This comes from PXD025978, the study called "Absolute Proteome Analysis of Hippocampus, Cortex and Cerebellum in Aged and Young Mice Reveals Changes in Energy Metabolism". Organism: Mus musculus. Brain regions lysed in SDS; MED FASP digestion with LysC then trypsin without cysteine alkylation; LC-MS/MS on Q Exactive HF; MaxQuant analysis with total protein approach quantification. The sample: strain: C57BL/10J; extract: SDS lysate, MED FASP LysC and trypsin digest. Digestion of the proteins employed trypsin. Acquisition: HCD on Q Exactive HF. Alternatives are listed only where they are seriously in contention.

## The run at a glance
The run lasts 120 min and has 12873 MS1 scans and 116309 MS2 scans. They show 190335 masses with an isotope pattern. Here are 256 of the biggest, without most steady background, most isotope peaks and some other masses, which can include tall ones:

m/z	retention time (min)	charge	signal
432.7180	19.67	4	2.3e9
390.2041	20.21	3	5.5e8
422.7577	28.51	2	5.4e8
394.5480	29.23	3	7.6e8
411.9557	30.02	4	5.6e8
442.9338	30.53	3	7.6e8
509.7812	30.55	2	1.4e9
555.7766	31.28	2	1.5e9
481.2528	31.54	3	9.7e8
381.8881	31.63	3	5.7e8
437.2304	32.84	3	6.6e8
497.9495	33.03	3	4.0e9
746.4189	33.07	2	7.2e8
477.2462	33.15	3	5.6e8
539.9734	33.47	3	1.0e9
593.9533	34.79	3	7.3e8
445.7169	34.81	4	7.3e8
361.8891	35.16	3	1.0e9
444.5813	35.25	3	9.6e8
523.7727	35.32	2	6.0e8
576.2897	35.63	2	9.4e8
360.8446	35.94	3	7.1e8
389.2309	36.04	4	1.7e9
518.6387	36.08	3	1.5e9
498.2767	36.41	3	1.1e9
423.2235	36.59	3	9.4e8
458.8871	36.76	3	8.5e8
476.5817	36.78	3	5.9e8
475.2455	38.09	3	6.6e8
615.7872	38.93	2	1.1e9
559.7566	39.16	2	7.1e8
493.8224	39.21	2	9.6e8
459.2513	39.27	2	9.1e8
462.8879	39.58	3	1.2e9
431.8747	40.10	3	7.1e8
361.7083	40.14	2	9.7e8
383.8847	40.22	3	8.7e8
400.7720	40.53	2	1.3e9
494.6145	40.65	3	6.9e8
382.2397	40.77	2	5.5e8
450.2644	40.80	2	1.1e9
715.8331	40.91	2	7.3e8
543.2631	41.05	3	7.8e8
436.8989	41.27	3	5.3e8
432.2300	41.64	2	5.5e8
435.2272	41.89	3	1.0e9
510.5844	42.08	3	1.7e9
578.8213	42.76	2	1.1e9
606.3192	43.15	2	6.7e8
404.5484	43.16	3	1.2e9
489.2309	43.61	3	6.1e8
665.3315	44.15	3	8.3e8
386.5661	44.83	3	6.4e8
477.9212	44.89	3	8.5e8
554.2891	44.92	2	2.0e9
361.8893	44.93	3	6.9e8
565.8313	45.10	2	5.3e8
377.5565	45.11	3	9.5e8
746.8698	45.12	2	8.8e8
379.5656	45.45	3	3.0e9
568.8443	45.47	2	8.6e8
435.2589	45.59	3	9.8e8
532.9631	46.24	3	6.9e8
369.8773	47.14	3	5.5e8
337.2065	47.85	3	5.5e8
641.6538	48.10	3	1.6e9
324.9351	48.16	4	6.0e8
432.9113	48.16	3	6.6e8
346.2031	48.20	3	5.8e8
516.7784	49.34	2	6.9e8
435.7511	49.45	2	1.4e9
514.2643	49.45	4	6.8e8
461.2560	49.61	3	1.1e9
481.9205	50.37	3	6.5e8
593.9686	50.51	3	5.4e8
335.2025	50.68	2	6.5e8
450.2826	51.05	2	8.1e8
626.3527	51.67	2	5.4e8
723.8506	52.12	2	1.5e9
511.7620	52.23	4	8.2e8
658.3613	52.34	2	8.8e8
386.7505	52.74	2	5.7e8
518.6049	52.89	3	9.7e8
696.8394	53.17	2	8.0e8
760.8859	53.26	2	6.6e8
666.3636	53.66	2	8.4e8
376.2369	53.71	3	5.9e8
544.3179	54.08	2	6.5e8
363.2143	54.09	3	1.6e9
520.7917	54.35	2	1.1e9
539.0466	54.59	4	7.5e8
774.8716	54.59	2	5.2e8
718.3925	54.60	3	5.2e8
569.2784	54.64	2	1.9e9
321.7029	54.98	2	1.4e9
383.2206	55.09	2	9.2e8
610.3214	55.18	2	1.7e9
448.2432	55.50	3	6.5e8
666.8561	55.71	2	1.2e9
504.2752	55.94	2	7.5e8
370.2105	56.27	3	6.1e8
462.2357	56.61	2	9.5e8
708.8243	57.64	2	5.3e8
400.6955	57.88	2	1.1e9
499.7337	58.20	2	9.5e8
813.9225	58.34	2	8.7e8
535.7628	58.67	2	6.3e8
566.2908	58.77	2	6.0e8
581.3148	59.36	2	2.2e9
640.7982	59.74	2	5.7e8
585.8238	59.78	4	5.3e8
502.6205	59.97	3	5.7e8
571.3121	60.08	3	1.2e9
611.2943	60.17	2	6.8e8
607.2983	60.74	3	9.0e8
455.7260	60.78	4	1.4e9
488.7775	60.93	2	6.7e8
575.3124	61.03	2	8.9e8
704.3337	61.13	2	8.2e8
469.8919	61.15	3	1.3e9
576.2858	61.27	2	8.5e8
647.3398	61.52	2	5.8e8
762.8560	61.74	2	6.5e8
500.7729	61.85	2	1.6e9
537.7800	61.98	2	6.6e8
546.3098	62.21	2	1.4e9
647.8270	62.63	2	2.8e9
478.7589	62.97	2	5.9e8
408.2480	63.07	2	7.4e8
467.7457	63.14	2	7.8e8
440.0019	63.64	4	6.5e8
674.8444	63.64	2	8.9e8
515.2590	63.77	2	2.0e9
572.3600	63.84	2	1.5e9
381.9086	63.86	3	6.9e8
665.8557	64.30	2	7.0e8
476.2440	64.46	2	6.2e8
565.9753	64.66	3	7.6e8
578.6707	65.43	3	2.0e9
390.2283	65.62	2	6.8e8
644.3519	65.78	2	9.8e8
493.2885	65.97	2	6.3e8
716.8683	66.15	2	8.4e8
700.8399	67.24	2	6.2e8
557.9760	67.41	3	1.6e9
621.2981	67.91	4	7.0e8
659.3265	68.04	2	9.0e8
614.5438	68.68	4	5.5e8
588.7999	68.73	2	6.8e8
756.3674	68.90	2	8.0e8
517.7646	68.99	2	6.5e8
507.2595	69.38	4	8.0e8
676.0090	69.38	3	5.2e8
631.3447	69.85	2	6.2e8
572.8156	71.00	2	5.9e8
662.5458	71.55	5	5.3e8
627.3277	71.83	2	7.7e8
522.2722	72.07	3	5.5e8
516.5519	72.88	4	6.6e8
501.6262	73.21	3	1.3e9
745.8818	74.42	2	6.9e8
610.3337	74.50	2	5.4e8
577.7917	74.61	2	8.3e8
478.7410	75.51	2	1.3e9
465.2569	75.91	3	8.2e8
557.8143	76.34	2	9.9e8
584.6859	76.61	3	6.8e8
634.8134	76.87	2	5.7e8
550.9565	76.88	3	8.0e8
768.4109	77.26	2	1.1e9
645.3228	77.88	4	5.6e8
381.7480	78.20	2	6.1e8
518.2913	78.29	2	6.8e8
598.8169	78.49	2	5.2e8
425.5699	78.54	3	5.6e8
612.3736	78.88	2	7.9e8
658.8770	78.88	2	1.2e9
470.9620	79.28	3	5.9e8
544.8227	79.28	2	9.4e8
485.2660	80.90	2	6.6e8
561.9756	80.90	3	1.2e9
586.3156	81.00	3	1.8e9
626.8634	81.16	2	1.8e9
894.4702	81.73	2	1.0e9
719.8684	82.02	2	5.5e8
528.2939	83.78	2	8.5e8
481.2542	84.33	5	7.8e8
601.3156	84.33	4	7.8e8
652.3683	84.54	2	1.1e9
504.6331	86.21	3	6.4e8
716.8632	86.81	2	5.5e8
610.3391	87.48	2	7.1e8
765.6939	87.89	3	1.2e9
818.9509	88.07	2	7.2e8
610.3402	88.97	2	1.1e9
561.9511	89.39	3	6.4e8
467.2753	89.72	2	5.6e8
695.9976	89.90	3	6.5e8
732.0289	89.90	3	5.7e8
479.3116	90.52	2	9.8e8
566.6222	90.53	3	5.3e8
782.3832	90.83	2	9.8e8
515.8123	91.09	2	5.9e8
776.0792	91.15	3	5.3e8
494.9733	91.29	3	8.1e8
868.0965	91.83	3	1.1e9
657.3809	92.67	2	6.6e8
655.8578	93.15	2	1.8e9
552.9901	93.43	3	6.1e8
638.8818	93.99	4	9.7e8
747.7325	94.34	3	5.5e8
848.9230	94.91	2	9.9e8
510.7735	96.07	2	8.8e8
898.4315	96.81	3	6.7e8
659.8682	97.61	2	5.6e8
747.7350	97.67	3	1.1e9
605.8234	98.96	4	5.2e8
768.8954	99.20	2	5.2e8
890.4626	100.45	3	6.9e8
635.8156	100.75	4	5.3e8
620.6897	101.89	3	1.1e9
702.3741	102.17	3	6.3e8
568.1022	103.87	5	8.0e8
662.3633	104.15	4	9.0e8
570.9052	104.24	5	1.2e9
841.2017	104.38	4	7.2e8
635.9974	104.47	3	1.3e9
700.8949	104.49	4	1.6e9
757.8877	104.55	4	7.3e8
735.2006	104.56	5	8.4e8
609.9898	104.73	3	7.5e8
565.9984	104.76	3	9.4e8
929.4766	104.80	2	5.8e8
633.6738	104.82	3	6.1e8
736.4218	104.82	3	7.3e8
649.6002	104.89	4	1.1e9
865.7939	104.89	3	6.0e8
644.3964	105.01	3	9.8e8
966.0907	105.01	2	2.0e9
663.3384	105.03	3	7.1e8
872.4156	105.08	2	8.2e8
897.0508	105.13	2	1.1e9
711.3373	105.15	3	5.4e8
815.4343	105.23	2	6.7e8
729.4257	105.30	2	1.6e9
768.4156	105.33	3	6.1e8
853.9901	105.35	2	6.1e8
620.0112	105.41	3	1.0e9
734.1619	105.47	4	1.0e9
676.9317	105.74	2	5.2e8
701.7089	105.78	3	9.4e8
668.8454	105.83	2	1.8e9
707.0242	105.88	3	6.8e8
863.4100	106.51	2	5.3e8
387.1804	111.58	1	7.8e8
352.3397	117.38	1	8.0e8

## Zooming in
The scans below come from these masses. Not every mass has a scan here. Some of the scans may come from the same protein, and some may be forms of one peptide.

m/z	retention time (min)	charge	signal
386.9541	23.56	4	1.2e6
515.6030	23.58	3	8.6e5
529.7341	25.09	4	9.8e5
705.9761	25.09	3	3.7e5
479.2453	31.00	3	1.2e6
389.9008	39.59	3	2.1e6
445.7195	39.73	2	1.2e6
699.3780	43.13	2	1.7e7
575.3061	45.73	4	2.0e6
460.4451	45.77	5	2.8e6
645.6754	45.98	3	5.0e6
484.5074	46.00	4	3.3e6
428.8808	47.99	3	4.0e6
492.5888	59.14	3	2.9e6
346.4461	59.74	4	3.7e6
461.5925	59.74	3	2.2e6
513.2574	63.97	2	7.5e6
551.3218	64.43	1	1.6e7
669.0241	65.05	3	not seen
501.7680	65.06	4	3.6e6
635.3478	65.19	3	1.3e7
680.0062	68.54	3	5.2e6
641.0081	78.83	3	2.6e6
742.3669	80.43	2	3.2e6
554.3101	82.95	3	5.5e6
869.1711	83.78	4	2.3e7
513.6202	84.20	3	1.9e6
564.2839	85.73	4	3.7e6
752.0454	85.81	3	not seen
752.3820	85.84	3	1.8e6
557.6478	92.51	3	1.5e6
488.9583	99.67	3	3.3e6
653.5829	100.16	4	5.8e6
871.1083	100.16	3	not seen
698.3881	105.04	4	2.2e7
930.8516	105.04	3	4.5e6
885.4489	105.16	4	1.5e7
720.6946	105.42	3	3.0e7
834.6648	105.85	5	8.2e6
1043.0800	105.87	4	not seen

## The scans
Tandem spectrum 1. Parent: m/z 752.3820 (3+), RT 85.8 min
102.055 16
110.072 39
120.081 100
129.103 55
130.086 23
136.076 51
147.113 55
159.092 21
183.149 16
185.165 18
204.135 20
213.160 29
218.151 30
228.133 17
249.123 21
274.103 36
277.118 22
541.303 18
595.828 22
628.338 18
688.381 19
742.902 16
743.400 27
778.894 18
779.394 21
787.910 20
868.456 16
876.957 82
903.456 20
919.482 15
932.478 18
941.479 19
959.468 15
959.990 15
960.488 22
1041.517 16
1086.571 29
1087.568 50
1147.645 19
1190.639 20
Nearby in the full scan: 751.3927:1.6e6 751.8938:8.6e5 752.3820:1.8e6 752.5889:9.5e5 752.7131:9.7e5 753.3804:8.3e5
Peaks accounted for: E immonium 102.06; H immonium 110.07; y1-H2O 129.10; y1-NH3 130.09; y1 147.11; b3 274.10; y15++ 778.89; y15++ M+1 779.39; y17++ 876.96; y18-H2O++ 932.48; y18++ 941.48
Peptide: SADVEPVSASAAHILGEVCRDK with an M+1 precursor
Estimated confidence: strong
Protein: Ras GTPase-activating protein 3 (Rasa3, Q60790)

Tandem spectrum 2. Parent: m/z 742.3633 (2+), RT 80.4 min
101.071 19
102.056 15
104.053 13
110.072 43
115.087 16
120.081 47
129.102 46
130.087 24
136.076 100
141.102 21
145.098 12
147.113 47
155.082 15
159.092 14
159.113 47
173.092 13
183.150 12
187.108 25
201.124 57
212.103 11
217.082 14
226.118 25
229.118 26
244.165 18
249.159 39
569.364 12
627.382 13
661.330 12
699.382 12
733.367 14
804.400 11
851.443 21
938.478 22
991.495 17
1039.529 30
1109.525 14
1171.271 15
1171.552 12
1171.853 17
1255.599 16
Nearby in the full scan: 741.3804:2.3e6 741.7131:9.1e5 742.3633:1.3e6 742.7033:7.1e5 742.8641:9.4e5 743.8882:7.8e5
Peaks accounted for: Q immonium 101.07; E immonium 102.06; M immonium 104.05; F immonium 120.08; y1-H2O 129.10; y1-NH3 130.09; y1 147.11; a2 201.12; b2 229.12; y7 851.44; y8 938.48; y9 1039.53; y11 1255.60
Peptide: DLSETSFQNAMLK
Estimated confidence: strong
Protein: E3 ubiquitin-protein ligase listerin (Ltn1, Q6A009)

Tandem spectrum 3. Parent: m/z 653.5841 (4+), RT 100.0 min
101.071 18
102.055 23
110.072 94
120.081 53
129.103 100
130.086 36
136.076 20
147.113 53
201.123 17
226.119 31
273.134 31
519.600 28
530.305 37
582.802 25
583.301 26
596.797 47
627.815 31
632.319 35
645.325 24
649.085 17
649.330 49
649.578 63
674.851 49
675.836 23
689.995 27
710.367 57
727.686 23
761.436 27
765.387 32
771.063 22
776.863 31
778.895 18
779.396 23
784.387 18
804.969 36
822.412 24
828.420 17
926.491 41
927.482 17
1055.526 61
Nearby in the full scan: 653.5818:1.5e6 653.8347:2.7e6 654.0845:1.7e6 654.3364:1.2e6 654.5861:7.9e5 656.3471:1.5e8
Peaks accounted for: E immonium 102.06; H immonium 110.07; y1-H2O 129.10; y1-NH3 130.09; y1 147.11; a2 273.13; y14+++ 519.60; y9++ 530.31; b9++ 596.80; b10++ 632.32; prec-H2O++++ 649.09; prec-NH3++++ 649.33; prec-NH3++++ M+1 649.58; y12++ 674.85; b11++ 675.84; b17+++ 690.00; y13++ 710.37; b18+++ 727.69; b19+++ 765.39; y20+++ 771.06; b13++ 776.86; y14++ 778.90; y14++ M+1 779.40; b20+++ 784.39; b21+++ 822.41; b7 926.49; b8 1055.53
Peptide: NWIRNIEEHASSDVERMILGNK
Estimated confidence: very strong
Protein: Ras-related protein Rab-8B (Rab8b, P61028)

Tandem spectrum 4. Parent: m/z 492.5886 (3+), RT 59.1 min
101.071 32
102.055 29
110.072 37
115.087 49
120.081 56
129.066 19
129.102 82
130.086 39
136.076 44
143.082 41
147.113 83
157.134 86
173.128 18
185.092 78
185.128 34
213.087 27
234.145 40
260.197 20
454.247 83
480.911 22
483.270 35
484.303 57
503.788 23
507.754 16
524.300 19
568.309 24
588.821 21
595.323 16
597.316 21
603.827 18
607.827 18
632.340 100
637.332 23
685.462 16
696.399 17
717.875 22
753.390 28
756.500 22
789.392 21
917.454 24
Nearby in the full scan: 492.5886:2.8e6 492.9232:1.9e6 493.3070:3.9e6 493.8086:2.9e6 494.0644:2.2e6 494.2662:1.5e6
Peaks accounted for: Q immonium 101.07; E immonium 102.06; F immonium 120.08; y1-H2O 129.10; y1-NH3 130.09; y1 147.11; a2 185.09; b2 213.09; y2 234.15; y12+++ 454.25; y8++ 503.79; y9++ 568.31; y10++ 603.83; y11++ 632.34
Peptide: DPGAEDRFIQISK
Estimated confidence: very strong
Protein: DnaJ homolog subfamily C member 16 (Dnajc16, Q80TN4)

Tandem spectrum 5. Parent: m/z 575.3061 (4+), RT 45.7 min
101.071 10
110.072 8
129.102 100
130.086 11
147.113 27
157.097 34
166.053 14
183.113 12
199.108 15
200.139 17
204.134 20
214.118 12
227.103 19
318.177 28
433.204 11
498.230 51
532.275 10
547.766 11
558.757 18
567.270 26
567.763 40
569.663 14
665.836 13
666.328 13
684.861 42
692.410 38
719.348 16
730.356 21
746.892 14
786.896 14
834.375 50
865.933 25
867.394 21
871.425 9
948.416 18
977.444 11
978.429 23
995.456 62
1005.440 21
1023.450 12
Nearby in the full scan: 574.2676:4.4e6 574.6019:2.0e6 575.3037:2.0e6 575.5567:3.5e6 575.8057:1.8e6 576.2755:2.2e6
Peaks accounted for: a1 101.07; H immonium 110.07; y1-H2O 129.10; y1-NH3 130.09; y1 147.11; a2 200.14; y10++ 665.84; y11++ 730.36; y12++ 786.90; y14++ 865.93
Peptide: QVIAGVGTLEQEHAQYRRDK
Estimated confidence: strong
Protein: Ras GTPase-activating protein 3 (Rasa3, Q60790)

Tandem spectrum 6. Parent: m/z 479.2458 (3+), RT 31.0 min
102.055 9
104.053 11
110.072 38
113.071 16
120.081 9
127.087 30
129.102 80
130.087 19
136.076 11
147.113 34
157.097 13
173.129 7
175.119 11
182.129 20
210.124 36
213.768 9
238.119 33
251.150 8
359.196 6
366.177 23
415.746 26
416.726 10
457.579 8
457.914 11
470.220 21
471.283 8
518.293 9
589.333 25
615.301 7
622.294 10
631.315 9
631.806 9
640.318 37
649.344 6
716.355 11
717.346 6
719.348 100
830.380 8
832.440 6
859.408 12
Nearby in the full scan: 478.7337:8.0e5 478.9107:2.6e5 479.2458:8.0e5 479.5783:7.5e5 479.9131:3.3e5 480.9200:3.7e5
Peaks accounted for: M immonium 104.05; a2 129.10; y1-NH3 130.09; y1 147.11; b2 157.10; b5-NH3 470.22; y5 518.29; y6 589.33; b6 615.30; y12-H2O++ 631.32; y12-NH3++ 631.81; y12++ 640.32; b7 716.36
Peptide: GVCRAQTMANSGIK
Estimated confidence: strong
Protein: Aminoacyl tRNA synthase complex-interacting multifunctional protein 1 (Aimp1, P31230)

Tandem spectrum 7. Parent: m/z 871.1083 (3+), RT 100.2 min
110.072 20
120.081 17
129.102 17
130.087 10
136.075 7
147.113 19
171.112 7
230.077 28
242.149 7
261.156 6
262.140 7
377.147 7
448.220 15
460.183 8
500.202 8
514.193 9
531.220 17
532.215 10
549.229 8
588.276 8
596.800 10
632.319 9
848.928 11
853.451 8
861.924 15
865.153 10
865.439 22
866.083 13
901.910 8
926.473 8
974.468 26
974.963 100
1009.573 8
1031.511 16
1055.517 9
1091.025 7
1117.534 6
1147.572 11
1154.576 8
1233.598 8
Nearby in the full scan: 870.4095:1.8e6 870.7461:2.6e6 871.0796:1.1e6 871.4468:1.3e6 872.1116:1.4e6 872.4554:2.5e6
Same neutral mass as scan 3, at another charge and at about the same time. Recurring here: scan 3's b7, b8, b9++, b10++ and y1.
Peaks accounted for: H immonium 110.07; y1-H2O 129.10; y1-NH3 130.09; y1 147.11; y2 261.16; b9-NH3++ 588.28; b9++ 596.80; b10++ 632.32; prec-NH3+++ 865.44; b7 926.47; b8 1055.52; b18++ 1091.03; b19++ 1147.57
Peptide: NWIRNIEEHASSDVERMILGNK
Estimated confidence: strong
Protein: Ras-related protein Rab-8B (Rab8b, P61028)

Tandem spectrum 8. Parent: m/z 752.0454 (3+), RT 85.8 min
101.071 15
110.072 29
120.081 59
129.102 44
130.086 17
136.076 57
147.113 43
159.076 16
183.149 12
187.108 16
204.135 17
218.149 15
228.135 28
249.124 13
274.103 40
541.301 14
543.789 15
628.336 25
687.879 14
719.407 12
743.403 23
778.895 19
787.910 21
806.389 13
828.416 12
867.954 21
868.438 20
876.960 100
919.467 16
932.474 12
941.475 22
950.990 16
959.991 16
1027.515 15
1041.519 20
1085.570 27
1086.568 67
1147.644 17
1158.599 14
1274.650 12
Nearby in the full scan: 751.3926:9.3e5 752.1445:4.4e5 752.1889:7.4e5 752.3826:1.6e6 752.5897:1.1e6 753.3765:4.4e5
Peaks accounted for: H immonium 110.07; y1-H2O 129.10; y1-NH3 130.09; y1 147.11; b2 159.08; b3 274.10; y15++ 778.90; y7 806.39; y17-H2O++ 867.95; y17-NH3++ 868.44; y17++ 876.96; y8 919.47; y18-H2O++ 932.47; y18++ 941.48
Peptide: SADVEPVSASAAHILGEVCRDK
Estimated confidence: strong
Protein: Ras GTPase-activating protein 3 (Rasa3, Q60790)

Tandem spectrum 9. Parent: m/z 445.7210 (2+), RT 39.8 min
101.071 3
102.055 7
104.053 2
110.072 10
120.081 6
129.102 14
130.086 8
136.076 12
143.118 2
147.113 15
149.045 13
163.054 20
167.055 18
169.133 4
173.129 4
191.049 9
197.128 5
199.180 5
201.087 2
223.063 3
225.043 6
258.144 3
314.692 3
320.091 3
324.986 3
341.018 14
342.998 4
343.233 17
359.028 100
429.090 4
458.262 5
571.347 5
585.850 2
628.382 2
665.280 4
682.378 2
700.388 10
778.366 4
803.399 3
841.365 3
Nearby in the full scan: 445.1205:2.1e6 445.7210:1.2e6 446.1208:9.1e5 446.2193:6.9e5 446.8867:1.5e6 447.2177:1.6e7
Peaks accounted for: E immonium 102.06; y1-H2O 129.10; y1-NH3 130.09; y1 147.11; a2 163.05; b2 191.05; b3 320.09; y3 343.23; y4 458.26; y5 571.35; y6-H2O 682.38; y6 700.39; y7 803.40
Peptide: SCEIDPVK
Estimated confidence: very strong
Protein: Ras GTPase-activating protein 3 (Rasa3, Q60790) (or a close relative)

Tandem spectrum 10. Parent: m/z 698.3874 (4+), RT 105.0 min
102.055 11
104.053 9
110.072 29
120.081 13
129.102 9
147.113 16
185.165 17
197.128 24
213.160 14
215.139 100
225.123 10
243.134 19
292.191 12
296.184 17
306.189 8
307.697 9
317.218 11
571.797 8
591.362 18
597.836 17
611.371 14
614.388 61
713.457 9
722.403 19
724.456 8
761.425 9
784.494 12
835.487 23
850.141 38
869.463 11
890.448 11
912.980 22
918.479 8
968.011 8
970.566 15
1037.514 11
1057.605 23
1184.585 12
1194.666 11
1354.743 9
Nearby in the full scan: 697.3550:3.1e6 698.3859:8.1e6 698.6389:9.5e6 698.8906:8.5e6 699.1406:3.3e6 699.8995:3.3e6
Peaks accounted for: a1 102.06; M immonium 104.05; H immonium 110.07; y1-H2O 129.10; y1 147.11; internal VL-CO 185.17; internal VP 197.13; internal VL 213.16; a2 215.14; b2-H2O 225.12; b2 243.13; b5-H2O++ 296.18; y6++ 307.70; y3 317.22; b5-H2O 591.36; y11++ 597.84; internal PIRML 611.37; y6 614.39; y7 713.46; b6-H2O 722.40; internal PIRMLI 724.46; y14++ 761.43; y8 784.49; b7-H2O 835.49; y23+++ 850.14; y16++ 869.46; y17++ 912.98; y9 970.57; y10 1057.61; y11 1194.67
Peptide: ELPIRMLISSEDVLHSWAVPSLGLK
Estimated confidence: very strong
Protein: Cytochrome c oxidase subunit 2 (Mtco2, P00405)

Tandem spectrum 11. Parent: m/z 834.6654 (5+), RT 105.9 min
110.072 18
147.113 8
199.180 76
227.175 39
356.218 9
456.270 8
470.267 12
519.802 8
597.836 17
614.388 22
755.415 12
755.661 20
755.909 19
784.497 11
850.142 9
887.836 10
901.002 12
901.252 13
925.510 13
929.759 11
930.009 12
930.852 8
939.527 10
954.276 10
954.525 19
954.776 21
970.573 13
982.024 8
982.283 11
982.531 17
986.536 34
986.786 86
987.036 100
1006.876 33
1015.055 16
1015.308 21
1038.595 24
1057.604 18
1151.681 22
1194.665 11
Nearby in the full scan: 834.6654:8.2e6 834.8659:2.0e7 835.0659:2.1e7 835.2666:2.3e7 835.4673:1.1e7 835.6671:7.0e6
Relative to scan 10, this peptide measures about 1378.77 Da heavier. Recurring here: that scan's y1, y6, y8, y9, y10, y11, y11++ and y23+++.
Peaks accounted for: H immonium 110.07; y1 147.11; a2 199.18; b2 227.18; b3 356.22; b8++ 470.27; b9++ 519.80; y11++ 597.84; y6 614.39; y8 784.50; y23+++ 850.14; y24+++ 887.84; y25+++ 930.85; b8 939.53; y9 970.57; y27+++ 1006.88; b9 1038.60; y10 1057.60; b10 1151.68; y11 1194.67
Peptide: LLEVDNRVVLPMELPIRMLISSEDVLHSWAVPSLGLK
Estimated confidence: strong
Protein: Cytochrome c oxidase subunit 2 (Mtco2, P00405)

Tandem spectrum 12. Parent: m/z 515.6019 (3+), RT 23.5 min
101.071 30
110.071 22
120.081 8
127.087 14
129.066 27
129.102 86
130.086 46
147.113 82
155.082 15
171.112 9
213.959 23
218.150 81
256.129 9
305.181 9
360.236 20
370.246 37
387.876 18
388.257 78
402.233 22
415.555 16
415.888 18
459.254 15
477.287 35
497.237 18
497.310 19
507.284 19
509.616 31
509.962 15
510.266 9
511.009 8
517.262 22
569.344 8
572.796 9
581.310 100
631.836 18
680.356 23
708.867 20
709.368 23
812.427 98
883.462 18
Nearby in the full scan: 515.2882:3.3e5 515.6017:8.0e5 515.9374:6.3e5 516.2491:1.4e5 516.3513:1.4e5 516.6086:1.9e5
Peaks accounted for: a2 101.07; F immonium 120.08; b2 129.07; y1-H2O 129.10; y1-NH3 130.09; y1 147.11; internal GPT 256.13; y3 360.24; y8++ 459.25; y10-NH3++ 572.80; y10++ 581.31; y11++ 631.84; y12++ 680.36; y13++ 708.87; y13++ M+1 709.37
Peptide: GAGPTPFSRQADGRK
Estimated confidence: very strong
Protein: Protein adenylyltransferase SelO, mitochondrial (Selenoo, Q9DBC0)

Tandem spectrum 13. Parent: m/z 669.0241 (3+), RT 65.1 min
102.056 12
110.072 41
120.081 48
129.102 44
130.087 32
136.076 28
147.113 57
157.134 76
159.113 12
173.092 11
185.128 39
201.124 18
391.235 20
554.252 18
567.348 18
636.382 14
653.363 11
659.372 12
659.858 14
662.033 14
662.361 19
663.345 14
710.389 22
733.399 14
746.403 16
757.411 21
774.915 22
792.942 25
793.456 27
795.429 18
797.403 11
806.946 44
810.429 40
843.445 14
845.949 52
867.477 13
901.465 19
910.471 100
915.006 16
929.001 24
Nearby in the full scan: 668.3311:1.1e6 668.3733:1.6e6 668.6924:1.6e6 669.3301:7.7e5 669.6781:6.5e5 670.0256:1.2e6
Peaks accounted for: E immonium 102.06; F immonium 120.08; y1-H2O 129.10; y1-NH3 130.09; y1 147.11; a2 157.13; b2 185.13; y9++ 567.35; y11++ 653.36; y12++ 710.39; y13++ 774.92; y14++ 810.43; y15++ 845.95; y16-H2O++ 901.47; y16++ 910.47
Peptide: AIEAAENGDFSEVRRVLK with an M+1 precursor
Estimated confidence: strong
Protein: Protein adenylyltransferase SelO, mitochondrial (Selenoo, Q9DBC0)

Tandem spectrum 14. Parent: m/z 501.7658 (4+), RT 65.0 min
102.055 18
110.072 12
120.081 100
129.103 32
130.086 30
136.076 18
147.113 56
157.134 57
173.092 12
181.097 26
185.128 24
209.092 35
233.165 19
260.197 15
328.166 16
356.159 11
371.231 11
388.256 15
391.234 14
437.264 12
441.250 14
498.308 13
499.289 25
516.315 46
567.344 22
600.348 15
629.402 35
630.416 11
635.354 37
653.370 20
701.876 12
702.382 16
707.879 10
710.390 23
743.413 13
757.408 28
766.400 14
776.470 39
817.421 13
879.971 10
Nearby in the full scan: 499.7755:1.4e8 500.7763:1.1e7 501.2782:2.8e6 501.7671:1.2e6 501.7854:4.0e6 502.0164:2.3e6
Peaks accounted for: E immonium 102.06; F immonium 120.08; y1-H2O 129.10; y1-NH3 130.09; y1 147.11; a2 157.13; b2 185.13; y2 260.20; y9++ 567.34; y11++ 653.37; y12-NH3++ 701.88; y12-NH3++ M+1 702.38; y12++ 710.39; y13-NH3++ 766.40
Peptide: AIEAAENGDFSEVRRVLK
Estimated confidence: strong
Protein: Protein adenylyltransferase SelO, mitochondrial (Selenoo, Q9DBC0)

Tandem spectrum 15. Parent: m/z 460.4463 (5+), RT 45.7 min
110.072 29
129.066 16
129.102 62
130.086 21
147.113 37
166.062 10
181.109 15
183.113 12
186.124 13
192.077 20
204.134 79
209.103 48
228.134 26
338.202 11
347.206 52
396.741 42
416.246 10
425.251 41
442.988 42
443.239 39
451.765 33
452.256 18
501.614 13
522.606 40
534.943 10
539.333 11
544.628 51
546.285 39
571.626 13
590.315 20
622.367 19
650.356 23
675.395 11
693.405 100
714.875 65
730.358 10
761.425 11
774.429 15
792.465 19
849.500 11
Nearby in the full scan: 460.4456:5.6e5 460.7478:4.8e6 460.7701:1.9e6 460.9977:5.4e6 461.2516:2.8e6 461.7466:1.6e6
Peaks accounted for: H immonium 110.07; y1-H2O 129.10; y1-NH3 130.09; y1 147.11; b2 228.13; b5-NH3 452.26; y11++ 730.36
Peptide: QVIAGVGTLEQEHAQYRRDK
Estimated confidence: weak
Protein: Ras GTPase-activating protein 3 (Rasa3, Q60790), if the peptide is right

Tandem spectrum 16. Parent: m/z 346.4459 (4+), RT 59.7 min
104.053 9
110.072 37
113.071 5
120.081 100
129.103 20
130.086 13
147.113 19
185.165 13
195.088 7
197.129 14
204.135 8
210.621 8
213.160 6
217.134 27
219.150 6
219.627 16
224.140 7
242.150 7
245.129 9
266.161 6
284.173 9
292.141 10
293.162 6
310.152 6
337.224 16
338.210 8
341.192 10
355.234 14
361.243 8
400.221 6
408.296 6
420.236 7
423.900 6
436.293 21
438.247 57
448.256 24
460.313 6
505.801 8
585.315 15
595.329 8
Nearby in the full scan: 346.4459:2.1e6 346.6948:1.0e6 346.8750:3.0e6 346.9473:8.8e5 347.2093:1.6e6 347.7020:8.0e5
Peaks accounted for: M immonium 104.05; H immonium 110.07; y1-H2O 129.10; y1-NH3 130.09; y1 147.11; b3-H2O 224.14; b3 242.15; y3 361.24; y10+++ 400.22; y11+++ 423.90; y4 460.31; y8++ 505.80
Peptide: LAGMHYLHVTLK
Estimated confidence: very strong
Protein: Ras GTPase-activating protein 3 (Rasa3, Q60790)

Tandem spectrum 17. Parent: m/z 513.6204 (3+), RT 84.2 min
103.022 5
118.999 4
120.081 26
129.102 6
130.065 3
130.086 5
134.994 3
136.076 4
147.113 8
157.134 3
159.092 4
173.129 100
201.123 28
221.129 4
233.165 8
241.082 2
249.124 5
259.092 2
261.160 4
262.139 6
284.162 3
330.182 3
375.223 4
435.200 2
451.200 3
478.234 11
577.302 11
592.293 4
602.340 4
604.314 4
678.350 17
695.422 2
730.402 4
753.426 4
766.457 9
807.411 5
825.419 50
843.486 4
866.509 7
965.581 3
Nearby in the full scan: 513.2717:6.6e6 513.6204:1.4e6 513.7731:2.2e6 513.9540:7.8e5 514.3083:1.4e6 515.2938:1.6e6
Peaks accounted for: y1-H2O 129.10; y1-NH3 130.09; y1 147.11; b2-H2O 241.08; b2 259.09; y6 753.43; y7 866.51; y8 965.58
Peptide: EEITTVLQDHLLK
Estimated confidence: strong
Protein: E3 ubiquitin-protein ligase listerin (Ltn1, Q6A009)

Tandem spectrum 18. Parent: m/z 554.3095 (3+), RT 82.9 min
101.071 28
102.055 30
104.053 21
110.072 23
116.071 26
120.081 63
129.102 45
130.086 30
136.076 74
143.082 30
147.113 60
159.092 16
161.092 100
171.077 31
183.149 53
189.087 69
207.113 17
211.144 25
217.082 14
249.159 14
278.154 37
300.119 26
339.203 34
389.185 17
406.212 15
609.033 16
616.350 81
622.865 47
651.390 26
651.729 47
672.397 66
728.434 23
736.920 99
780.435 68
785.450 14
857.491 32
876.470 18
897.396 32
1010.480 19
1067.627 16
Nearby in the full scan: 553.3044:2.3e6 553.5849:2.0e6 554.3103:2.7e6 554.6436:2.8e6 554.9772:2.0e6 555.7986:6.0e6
Peaks accounted for: Q immonium 101.07; E immonium 102.06; M immonium 104.05; y1-H2O 129.10; y1-NH3 130.09; Y immonium 136.08; y1 147.11; a2 161.09; b2-H2O 171.08; internal LP-CO 183.15; b2 189.09; internal LP 211.14; internal SE 217.08; y2 278.15; b3-H2O 300.12; internal PLQ 339.20; y3-NH3 389.19; y3 406.21; y5 616.35; y10++ 622.87; y11++ 672.40; y12++ 736.92; y13++ 780.44; b7 785.45; y7 876.47
Peptide: TSEVVRLPYPLQMK
Estimated confidence: very strong
Protein: Endoplasmic reticulum membrane protein complex subunit 7 (Emc7, Q9EP72)

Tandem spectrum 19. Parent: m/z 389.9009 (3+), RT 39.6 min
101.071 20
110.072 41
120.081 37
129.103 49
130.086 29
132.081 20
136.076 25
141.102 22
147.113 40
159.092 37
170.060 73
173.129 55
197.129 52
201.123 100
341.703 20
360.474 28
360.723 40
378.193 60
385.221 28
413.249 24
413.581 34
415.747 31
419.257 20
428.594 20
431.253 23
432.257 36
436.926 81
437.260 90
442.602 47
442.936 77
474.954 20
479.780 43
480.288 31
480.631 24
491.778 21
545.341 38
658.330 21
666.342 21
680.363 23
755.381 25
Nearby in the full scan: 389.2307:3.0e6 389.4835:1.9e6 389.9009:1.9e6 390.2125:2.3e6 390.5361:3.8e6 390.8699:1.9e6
Peaks accounted for: Q immonium 101.07; y1-H2O 129.10; y1-NH3 130.09; a2 141.10; y1 147.11; y9-NH3++ 491.78
Peptide: PADVIQARGLK
Estimated confidence: weak
Competing matches: LLAGGHKKESK (very weak)
The fragments do not clearly separate these candidates.
Protein: DnaJ homolog subfamily C member 16 (Dnajc16, Q80TN4), if the peptide is right

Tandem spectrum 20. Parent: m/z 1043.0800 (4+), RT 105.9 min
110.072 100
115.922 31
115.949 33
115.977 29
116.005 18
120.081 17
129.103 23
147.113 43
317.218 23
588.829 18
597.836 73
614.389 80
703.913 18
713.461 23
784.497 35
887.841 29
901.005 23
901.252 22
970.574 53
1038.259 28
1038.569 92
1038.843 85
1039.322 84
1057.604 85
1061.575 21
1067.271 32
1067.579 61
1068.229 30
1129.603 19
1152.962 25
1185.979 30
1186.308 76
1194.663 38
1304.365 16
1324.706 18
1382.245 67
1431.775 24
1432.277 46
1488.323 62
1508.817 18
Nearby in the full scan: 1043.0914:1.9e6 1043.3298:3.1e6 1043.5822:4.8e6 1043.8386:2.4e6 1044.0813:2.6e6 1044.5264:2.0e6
Same neutral mass as scan 11, at another charge and at about the same time. Recurring here: that scan's y1, y6, y8, y9, y10, y11, y11++ and y24+++.
Peaks accounted for: H immonium 110.07; y1-H2O 129.10; y1 147.11; y3 317.22; y11-H2O++ 588.83; y11++ 597.84; y6 614.39; y13++ 703.91; y7 713.46; y8 784.50; y24+++ 887.84; y9 970.57; prec-H2O++++ 1038.57; y10 1057.60; b30+++ 1152.96; b31+++ 1185.98; b31+++ M+1 1186.31; y11 1194.66; b24++ 1382.25; b25++ 1431.78; b25++ M+1 1432.28; b26++ 1488.32; b13 1508.82
Peptide: LLEVDNRVVLPMELPIRMLISSEDVLHSWAVPSLGLK
Estimated confidence: strong
Protein: Cytochrome c oxidase subunit 2 (Mtco2, P00405)

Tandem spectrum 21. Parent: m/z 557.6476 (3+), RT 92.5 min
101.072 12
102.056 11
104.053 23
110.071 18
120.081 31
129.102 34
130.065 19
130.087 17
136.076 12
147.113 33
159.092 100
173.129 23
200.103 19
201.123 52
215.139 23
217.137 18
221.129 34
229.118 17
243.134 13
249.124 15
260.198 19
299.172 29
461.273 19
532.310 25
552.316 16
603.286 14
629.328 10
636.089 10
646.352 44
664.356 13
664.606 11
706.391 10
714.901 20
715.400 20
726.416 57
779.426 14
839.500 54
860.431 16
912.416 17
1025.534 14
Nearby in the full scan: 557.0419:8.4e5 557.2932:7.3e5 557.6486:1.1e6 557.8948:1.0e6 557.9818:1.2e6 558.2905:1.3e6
Peaks accounted for: E immonium 102.06; y1-H2O 129.10; y1-NH3 130.09; y1 147.11; W immonium 159.09; internal DL-CO 201.12; a2 215.14; internal DL 229.12; b2 243.13; y2 260.20; y4 461.27; y5 532.31; y6-NH3 629.33; y6 646.35; y12-NH3++ 706.39; y12++ 714.90; y12++ M+1 715.40; b6 726.42; y13++ 779.43; b7 839.50
Peptide: LEIRVDLWNASNLK
Estimated confidence: very strong
Protein: Ras GTPase-activating protein 3 (Rasa3, Q60790)

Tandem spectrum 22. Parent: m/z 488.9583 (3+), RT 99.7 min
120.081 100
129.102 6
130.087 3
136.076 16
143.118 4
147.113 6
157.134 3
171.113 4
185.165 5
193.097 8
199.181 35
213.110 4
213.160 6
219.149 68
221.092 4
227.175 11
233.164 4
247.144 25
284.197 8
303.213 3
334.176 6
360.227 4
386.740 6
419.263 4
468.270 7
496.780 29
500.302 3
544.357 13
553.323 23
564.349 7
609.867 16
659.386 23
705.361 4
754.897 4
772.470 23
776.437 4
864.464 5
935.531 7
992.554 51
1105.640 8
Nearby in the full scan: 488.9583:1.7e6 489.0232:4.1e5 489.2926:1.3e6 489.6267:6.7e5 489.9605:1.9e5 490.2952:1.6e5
Peaks accounted for: F immonium 120.08; y1-H2O 129.10; y1-NH3 130.09; Y immonium 136.08; internal LG-CO 143.12; y1 147.11; internal LG 171.11; internal VL-CO 185.17; internal GY-CO 193.10; internal LL-CO 199.18; internal VL 213.16; a2 219.15; internal GY 221.09; internal LL 227.18; b2 247.14; internal LLG 284.20; y2 303.21; internal LGY 334.18; b3 360.23; y6++ 386.74; y7++ 468.27; y8++ 496.78; y4 544.36; y9++ 553.32; y10++ 609.87; y5 659.39; y6 772.47; y7 935.53; y8 992.55; y9 1105.64
Peptide: FVLLGYLDQLRK
Estimated confidence: very strong
Protein: DnaJ homolog subfamily C member 16 (Dnajc16, Q80TN4)

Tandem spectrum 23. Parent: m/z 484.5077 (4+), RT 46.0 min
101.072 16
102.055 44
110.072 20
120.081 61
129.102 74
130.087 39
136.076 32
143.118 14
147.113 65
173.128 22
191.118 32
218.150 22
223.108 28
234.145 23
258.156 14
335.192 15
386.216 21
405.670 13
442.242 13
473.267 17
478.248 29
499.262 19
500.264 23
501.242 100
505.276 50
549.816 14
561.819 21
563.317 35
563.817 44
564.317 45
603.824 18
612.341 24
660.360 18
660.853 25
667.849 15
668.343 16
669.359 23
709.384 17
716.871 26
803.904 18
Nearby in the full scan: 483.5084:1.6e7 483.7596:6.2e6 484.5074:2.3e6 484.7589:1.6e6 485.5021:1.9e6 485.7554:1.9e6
Peaks accounted for: Q immonium 101.07; F immonium 120.08; y1-H2O 129.10; y1-NH3 130.09; y1 147.11; y2 234.15; b2 258.16; y3 335.19; b3 386.22; b4 501.24; y9++ 505.28; y10++ 561.82; y11-NH3++ 603.82; y11++ 612.34; y12-H2O++ 660.36; y12-NH3++ 660.85; y12++ 669.36
Peptide: RTQDPNTIFRGNSLTSK
Estimated confidence: very strong
Protein: Ras GTPase-activating protein 3 (Rasa3, Q60790)

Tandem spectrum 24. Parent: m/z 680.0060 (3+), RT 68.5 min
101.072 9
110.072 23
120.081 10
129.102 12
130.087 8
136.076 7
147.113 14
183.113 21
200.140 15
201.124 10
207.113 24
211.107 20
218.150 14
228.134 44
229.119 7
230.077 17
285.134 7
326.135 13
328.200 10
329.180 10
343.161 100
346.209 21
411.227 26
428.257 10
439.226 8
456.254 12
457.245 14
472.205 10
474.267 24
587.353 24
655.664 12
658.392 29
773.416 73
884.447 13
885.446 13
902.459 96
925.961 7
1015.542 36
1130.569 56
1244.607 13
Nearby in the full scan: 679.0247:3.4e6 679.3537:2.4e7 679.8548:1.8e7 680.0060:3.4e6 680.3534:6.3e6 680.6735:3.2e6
Peaks accounted for: Q immonium 101.07; H immonium 110.07; F immonium 120.08; Y immonium 136.08; y2-H2O 201.12; a2 207.11; y6++ 329.18; y4-H2O 439.23; y4 457.25; y15++ 902.46
Peptide: SFQNYIRQQSEISTHSI
Estimated confidence: weak
Protein: Ras GTPase-activating protein 3 (Rasa3, Q60790), if the peptide is right

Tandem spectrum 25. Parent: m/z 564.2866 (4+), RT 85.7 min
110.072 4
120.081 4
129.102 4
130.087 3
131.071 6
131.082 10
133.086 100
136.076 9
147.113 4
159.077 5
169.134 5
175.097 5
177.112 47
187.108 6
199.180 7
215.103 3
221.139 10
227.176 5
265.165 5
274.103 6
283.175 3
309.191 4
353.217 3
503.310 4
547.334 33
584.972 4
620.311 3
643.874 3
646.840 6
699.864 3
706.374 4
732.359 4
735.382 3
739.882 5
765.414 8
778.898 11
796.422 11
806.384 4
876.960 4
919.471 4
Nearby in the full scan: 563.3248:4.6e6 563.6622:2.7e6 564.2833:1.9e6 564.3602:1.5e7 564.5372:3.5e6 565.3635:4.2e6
Same neutral mass as scan 8, at another charge and at about the same time. The peaks in common include scan 8's b2, b3, y1, y7, y8, y15++ and y17++.
Peaks accounted for: H immonium 110.07; y1-H2O 129.10; y1-NH3 130.09; a2 131.08; y1 147.11; b2 159.08; b3 274.10; y17+++ 584.97; y13++ 699.86; y14++ 735.38; y15++ 778.90; y7 806.38; y17++ 876.96; y8 919.47
Peptide: SADVEPVSASAAHILGEVCRDK
Estimated confidence: strong
Protein: Ras GTPase-activating protein 3 (Rasa3, Q60790)

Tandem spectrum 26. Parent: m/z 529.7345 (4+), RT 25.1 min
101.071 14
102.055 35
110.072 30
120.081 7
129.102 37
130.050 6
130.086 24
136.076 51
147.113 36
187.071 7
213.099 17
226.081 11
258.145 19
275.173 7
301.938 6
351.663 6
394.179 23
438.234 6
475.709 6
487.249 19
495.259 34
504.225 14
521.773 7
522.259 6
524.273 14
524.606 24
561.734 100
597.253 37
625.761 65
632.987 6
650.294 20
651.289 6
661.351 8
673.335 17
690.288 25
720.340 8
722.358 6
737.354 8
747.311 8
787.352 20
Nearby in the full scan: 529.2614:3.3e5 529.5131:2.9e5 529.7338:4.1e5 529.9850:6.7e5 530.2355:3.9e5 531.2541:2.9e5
Peaks accounted for: Q immonium 101.07; E immonium 102.06; H immonium 110.07; y1-H2O 129.10; y1-NH3 130.09; Y immonium 136.08; y1 147.11; internal DA 187.07; y2-NH3 258.15; y2 275.17; b6++ 394.18; y3 438.23; b7++ 475.71; y4 495.26; b8++ 504.23; b9++ 561.73; b10++ 597.25; b11++ 625.76; b5 650.29; b12++ 690.29; y6-NH3 720.34; y6 737.35; b13++ 747.31; b6 787.35
Peptide: RTNYDHYGDAGENQGYQK
Estimated confidence: very strong
Protein: DnaJ homolog subfamily C member 16 (Dnajc16, Q80TN4)

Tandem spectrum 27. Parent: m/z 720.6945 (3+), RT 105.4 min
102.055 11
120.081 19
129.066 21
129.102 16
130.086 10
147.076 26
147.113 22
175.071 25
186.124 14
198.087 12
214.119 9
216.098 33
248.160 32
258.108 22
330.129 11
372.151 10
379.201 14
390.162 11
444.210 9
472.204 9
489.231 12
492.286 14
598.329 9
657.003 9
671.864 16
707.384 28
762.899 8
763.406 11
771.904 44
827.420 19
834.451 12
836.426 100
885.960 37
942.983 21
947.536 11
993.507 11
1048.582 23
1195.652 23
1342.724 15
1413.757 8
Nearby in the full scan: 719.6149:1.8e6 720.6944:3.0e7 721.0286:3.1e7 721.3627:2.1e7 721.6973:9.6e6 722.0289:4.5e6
Peaks accounted for: E immonium 102.06; F immonium 120.08; y1-H2O 129.10; y1-NH3 130.09; a2 147.08; y1 147.11; b2 175.07; internal NV-CO 186.12; internal TN-H2O 198.09; internal NV 214.12; internal TN 216.10; y2 248.16; b3-H2O 258.11; internal EEA 330.13; b4-H2O 372.15; y3 379.20; b4 390.16; internal TNVE 444.21; b5-NH3 472.20; b5 489.23; y4 492.29; y10++ 598.33; y11++ 671.86; y12++ 707.38; y13-H2O++ 762.90; y13-H2O++ M+1 763.41; y13++ 771.90; y14-H2O++ 827.42; y7 834.45; y14++ 836.43; y15++ 885.96; y16++ 942.98; y8 947.54; y17++ 993.51; y9 1048.58; y10 1195.65; y11 1342.72; y12 1413.76
Peptide: SSTNVEEAFFTLARDIMTK
Estimated confidence: very strong
Protein: Ras-related protein Rab-8B (Rab8b, P61028)

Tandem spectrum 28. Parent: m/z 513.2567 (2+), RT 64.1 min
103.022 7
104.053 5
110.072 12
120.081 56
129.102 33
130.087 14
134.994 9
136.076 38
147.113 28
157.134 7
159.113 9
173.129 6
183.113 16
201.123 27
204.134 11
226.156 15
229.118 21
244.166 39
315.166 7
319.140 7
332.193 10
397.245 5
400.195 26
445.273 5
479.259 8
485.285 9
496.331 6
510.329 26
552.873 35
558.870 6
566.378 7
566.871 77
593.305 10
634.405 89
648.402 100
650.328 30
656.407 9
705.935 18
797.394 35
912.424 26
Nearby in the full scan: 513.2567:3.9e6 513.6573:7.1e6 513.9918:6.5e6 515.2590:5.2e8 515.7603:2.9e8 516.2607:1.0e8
Peaks accounted for: F immonium 120.08; y1-H2O 129.10; y1-NH3 130.09; y1 147.11; a2 201.12; y2 204.13; b2 229.12; y3-NH3 315.17; internal FGN 319.14; y3 332.19; y4 479.26; y5 593.31; y6 650.33; y7 797.39; y8 912.42
Peptide: LDFGNFQGK
Estimated confidence: very strong
Protein: Gamma-glutamylcyclotransferase (Ggct, Q9D7X8)

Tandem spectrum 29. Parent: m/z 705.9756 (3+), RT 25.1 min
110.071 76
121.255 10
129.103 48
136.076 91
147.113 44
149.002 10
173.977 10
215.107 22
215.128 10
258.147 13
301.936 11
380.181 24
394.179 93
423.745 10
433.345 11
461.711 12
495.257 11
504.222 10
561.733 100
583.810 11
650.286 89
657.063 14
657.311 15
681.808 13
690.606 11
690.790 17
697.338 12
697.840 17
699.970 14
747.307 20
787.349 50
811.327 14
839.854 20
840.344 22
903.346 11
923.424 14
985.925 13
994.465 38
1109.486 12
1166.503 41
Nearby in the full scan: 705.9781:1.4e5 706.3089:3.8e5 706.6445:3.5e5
Same neutral mass as scan 26, at another charge and at about the same time. The peaks in common include that scan's b5, b6, b6++, b8++, b9++, b13++, y1 and y4.
Peaks accounted for: H immonium 110.07; y1-H2O 129.10; Y immonium 136.08; y1 147.11; y2-NH3 258.15; b6++ 394.18; y4 495.26; b8++ 504.22; b9++ 561.73; b5 650.29; prec-H2O+++ 699.97; b13++ 747.31; b6 787.35; b14++ 811.33; b15++ 839.85; y8 923.42; y9 994.47; y10 1109.49; y11 1166.50
Peptide: RTNYDHYGDAGENQGYQK
Estimated confidence: very strong
Protein: DnaJ homolog subfamily C member 16 (Dnajc16, Q80TN4)

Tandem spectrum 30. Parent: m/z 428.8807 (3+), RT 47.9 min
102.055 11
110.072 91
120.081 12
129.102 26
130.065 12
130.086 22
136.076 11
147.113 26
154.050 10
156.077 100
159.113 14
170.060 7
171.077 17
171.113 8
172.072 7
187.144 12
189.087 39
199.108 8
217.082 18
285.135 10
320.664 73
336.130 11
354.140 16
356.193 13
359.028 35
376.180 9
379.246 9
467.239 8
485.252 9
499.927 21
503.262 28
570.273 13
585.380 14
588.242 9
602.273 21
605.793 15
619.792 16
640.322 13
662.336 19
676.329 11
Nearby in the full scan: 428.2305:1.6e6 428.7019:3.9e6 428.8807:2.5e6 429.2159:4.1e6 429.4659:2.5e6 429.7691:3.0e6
Peaks accounted for: E immonium 102.06; H immonium 110.07; y1-H2O 129.10; y1-NH3 130.09; y1 147.11; a2 171.11; b2 199.11; b5 570.27; y5 602.27
Peptide: PTIEEICQSHK
Estimated confidence: moderate
Protein: Ras GTPase-activating protein 3 (Rasa3, Q60790), if the peptide is right

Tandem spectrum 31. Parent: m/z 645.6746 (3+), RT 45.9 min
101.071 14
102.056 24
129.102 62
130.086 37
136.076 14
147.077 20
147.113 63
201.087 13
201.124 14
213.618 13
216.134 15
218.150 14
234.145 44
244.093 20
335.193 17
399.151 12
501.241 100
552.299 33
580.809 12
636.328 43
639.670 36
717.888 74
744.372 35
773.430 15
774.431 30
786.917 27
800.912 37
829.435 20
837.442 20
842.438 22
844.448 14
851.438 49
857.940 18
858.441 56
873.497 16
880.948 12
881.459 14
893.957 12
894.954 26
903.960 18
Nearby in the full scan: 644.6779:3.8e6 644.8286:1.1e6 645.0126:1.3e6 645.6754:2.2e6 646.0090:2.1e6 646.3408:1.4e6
Same neutral mass as scan 23, at another charge and at about the same time. The peaks in common include scan 23's b4, y1, y2 and y3.
Peaks accounted for: Q immonium 101.07; y1-H2O 129.10; y1-NH3 130.09; y1 147.11; internal SL 201.12; y2-H2O 216.13; y2 234.15; internal QD 244.09; y3 335.19; b4 501.24; prec-H2O+++ 639.67; y13++ 717.89; b13++ 744.37; b14++ 800.91; b15-H2O++ 842.44; b15++ 851.44; y16-H2O++ 880.95; b16++ 894.95
Peptide: RTQDPNTIFRGNSLTSK
Estimated confidence: strong
Protein: Ras GTPase-activating protein 3 (Rasa3, Q60790)

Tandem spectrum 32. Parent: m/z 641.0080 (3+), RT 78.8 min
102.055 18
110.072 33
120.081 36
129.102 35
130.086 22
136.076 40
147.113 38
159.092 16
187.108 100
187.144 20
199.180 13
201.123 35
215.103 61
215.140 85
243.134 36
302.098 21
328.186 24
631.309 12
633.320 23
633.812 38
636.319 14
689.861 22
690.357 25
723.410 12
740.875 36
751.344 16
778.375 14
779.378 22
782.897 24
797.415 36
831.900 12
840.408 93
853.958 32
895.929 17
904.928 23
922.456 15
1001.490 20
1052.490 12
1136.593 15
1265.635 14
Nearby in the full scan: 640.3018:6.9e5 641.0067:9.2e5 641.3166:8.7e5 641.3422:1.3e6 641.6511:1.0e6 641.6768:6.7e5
Peaks accounted for: H immonium 110.07; y1-H2O 129.10; y1-NH3 130.09; y1 147.11; a2 187.11; internal LT-CO 187.14; internal LS 201.12; b2 215.10; internal LT 215.14; b3 328.19; y11++ 633.81; y6 636.32; y12++ 690.36; y13++ 740.88; y7 751.34; y14++ 797.42; y15++ 853.96; y9 1001.49
Peptide: DVLLTLHQHLDLSSSDK
Estimated confidence: very strong
Protein: Protein kinase C and casein kinase II substrate protein 3 (Pacsin3, Q99JB8)

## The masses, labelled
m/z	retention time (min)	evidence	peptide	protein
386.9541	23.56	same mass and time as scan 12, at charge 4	GAGPTPFSRQADGRK	Selenoo
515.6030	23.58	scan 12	GAGPTPFSRQADGRK	Selenoo
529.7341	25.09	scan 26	RTNYDHYGDAGENQGYQK	Dnajc16
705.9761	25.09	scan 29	RTNYDHYGDAGENQGYQK	Dnajc16
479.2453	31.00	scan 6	GVCRAQTMANSGIK	Aimp1
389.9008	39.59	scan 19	PADVIQARGLK (only a guess)	Dnajc16, if the peptide is right
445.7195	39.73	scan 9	SCEIDPVK	Rasa3 (or a close relative)
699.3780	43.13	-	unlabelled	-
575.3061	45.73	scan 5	QVIAGVGTLEQEHAQYRRDK	Rasa3
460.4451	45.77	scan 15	QVIAGVGTLEQEHAQYRRDK (uncertain)	Rasa3, if the peptide is right
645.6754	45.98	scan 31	RTQDPNTIFRGNSLTSK	Rasa3
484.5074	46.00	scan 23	RTQDPNTIFRGNSLTSK	Rasa3
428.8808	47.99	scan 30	PTIEEICQSHK (uncertain)	Rasa3, if the peptide is right
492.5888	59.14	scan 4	DPGAEDRFIQISK	Dnajc16
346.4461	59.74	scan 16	LAGMHYLHVTLK	Rasa3
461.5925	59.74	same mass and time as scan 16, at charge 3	LAGMHYLHVTLK	Rasa3
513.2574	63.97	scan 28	LDFGNFQGK	Ggct
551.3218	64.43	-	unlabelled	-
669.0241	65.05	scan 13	AIEAAENGDFSEVRRVLK with an M+1 precursor	Selenoo
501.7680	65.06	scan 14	AIEAAENGDFSEVRRVLK	Selenoo
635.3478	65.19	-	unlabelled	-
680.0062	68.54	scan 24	SFQNYIRQQSEISTHSI (uncertain)	Rasa3, if the peptide is right
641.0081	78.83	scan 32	DVLLTLHQHLDLSSSDK	Pacsin3
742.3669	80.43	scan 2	DLSETSFQNAMLK	Ltn1
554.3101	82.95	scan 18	TSEVVRLPYPLQMK	Emc7
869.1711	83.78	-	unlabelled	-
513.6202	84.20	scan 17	EEITTVLQDHLLK	Ltn1
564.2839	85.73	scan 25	SADVEPVSASAAHILGEVCRDK	Rasa3
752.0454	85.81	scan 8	SADVEPVSASAAHILGEVCRDK	Rasa3
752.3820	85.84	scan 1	SADVEPVSASAAHILGEVCRDK with an M+1 precursor	Rasa3
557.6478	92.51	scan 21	LEIRVDLWNASNLK	Rasa3
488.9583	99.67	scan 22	FVLLGYLDQLRK	Dnajc16
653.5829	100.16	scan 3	NWIRNIEEHASSDVERMILGNK	Rab8b
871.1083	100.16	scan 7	NWIRNIEEHASSDVERMILGNK	Rab8b
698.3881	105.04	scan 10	ELPIRMLISSEDVLHSWAVPSLGLK	Mtco2
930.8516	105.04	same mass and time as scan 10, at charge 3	ELPIRMLISSEDVLHSWAVPSLGLK	Mtco2
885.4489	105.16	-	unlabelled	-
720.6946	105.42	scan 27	SSTNVEEAFFTLARDIMTK	Rab8b
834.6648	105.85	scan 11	LLEVDNRVVLPMELPIRMLISSEDVLHSWAVPSLGLK	Mtco2
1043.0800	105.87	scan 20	LLEVDNRVVLPMELPIRMLISSEDVLHSWAVPSLGLK	Mtco2

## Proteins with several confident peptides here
- Scans 1, 5, 8, 9, 16, 21, 23, 25 and 31: 6 peptides of Ras GTPase-activating protein 3 (Rasa3, Q60790). These scans cover residues 224-237, 310-331, 362-378, 386-397, 409-416 and 782-801 of its 834 residues. 1 of the peptides could also come from a close relative. Scans 15, 24 and 30 may belong here too.
- Scans 2 and 17: 2 peptides of E3 ubiquitin-protein ligase listerin (Ltn1, Q6A009). These scans cover residues 188-200 and 1333-1345 of its 1767 residues.
- Scans 3, 7 and 27: 2 peptides of Ras-related protein Rab-8B (Rab8b, P61028). These scans cover residues 101-122 and 154-172 of its 207 residues.
- Scans 4, 22, 26 and 29: 3 peptides of DnaJ homolog subfamily C member 16 (Dnajc16, Q80TN4). These scans cover residues 63-75, 86-103 and 474-485 of its 772 residues. Scan 19 may belong here too.
- Scans 10, 11 and 20: 2 peptides of Cytochrome c oxidase subunit 2 (Mtco2, P00405). These scans cover residues 135-171 of its 227 residues.
- Scans 12, 13 and 14: 2 peptides of Protein adenylyltransferase SelO, mitochondrial (Selenoo, Q9DBC0). These scans cover residues 178-192 and 605-622 of its 667 residues.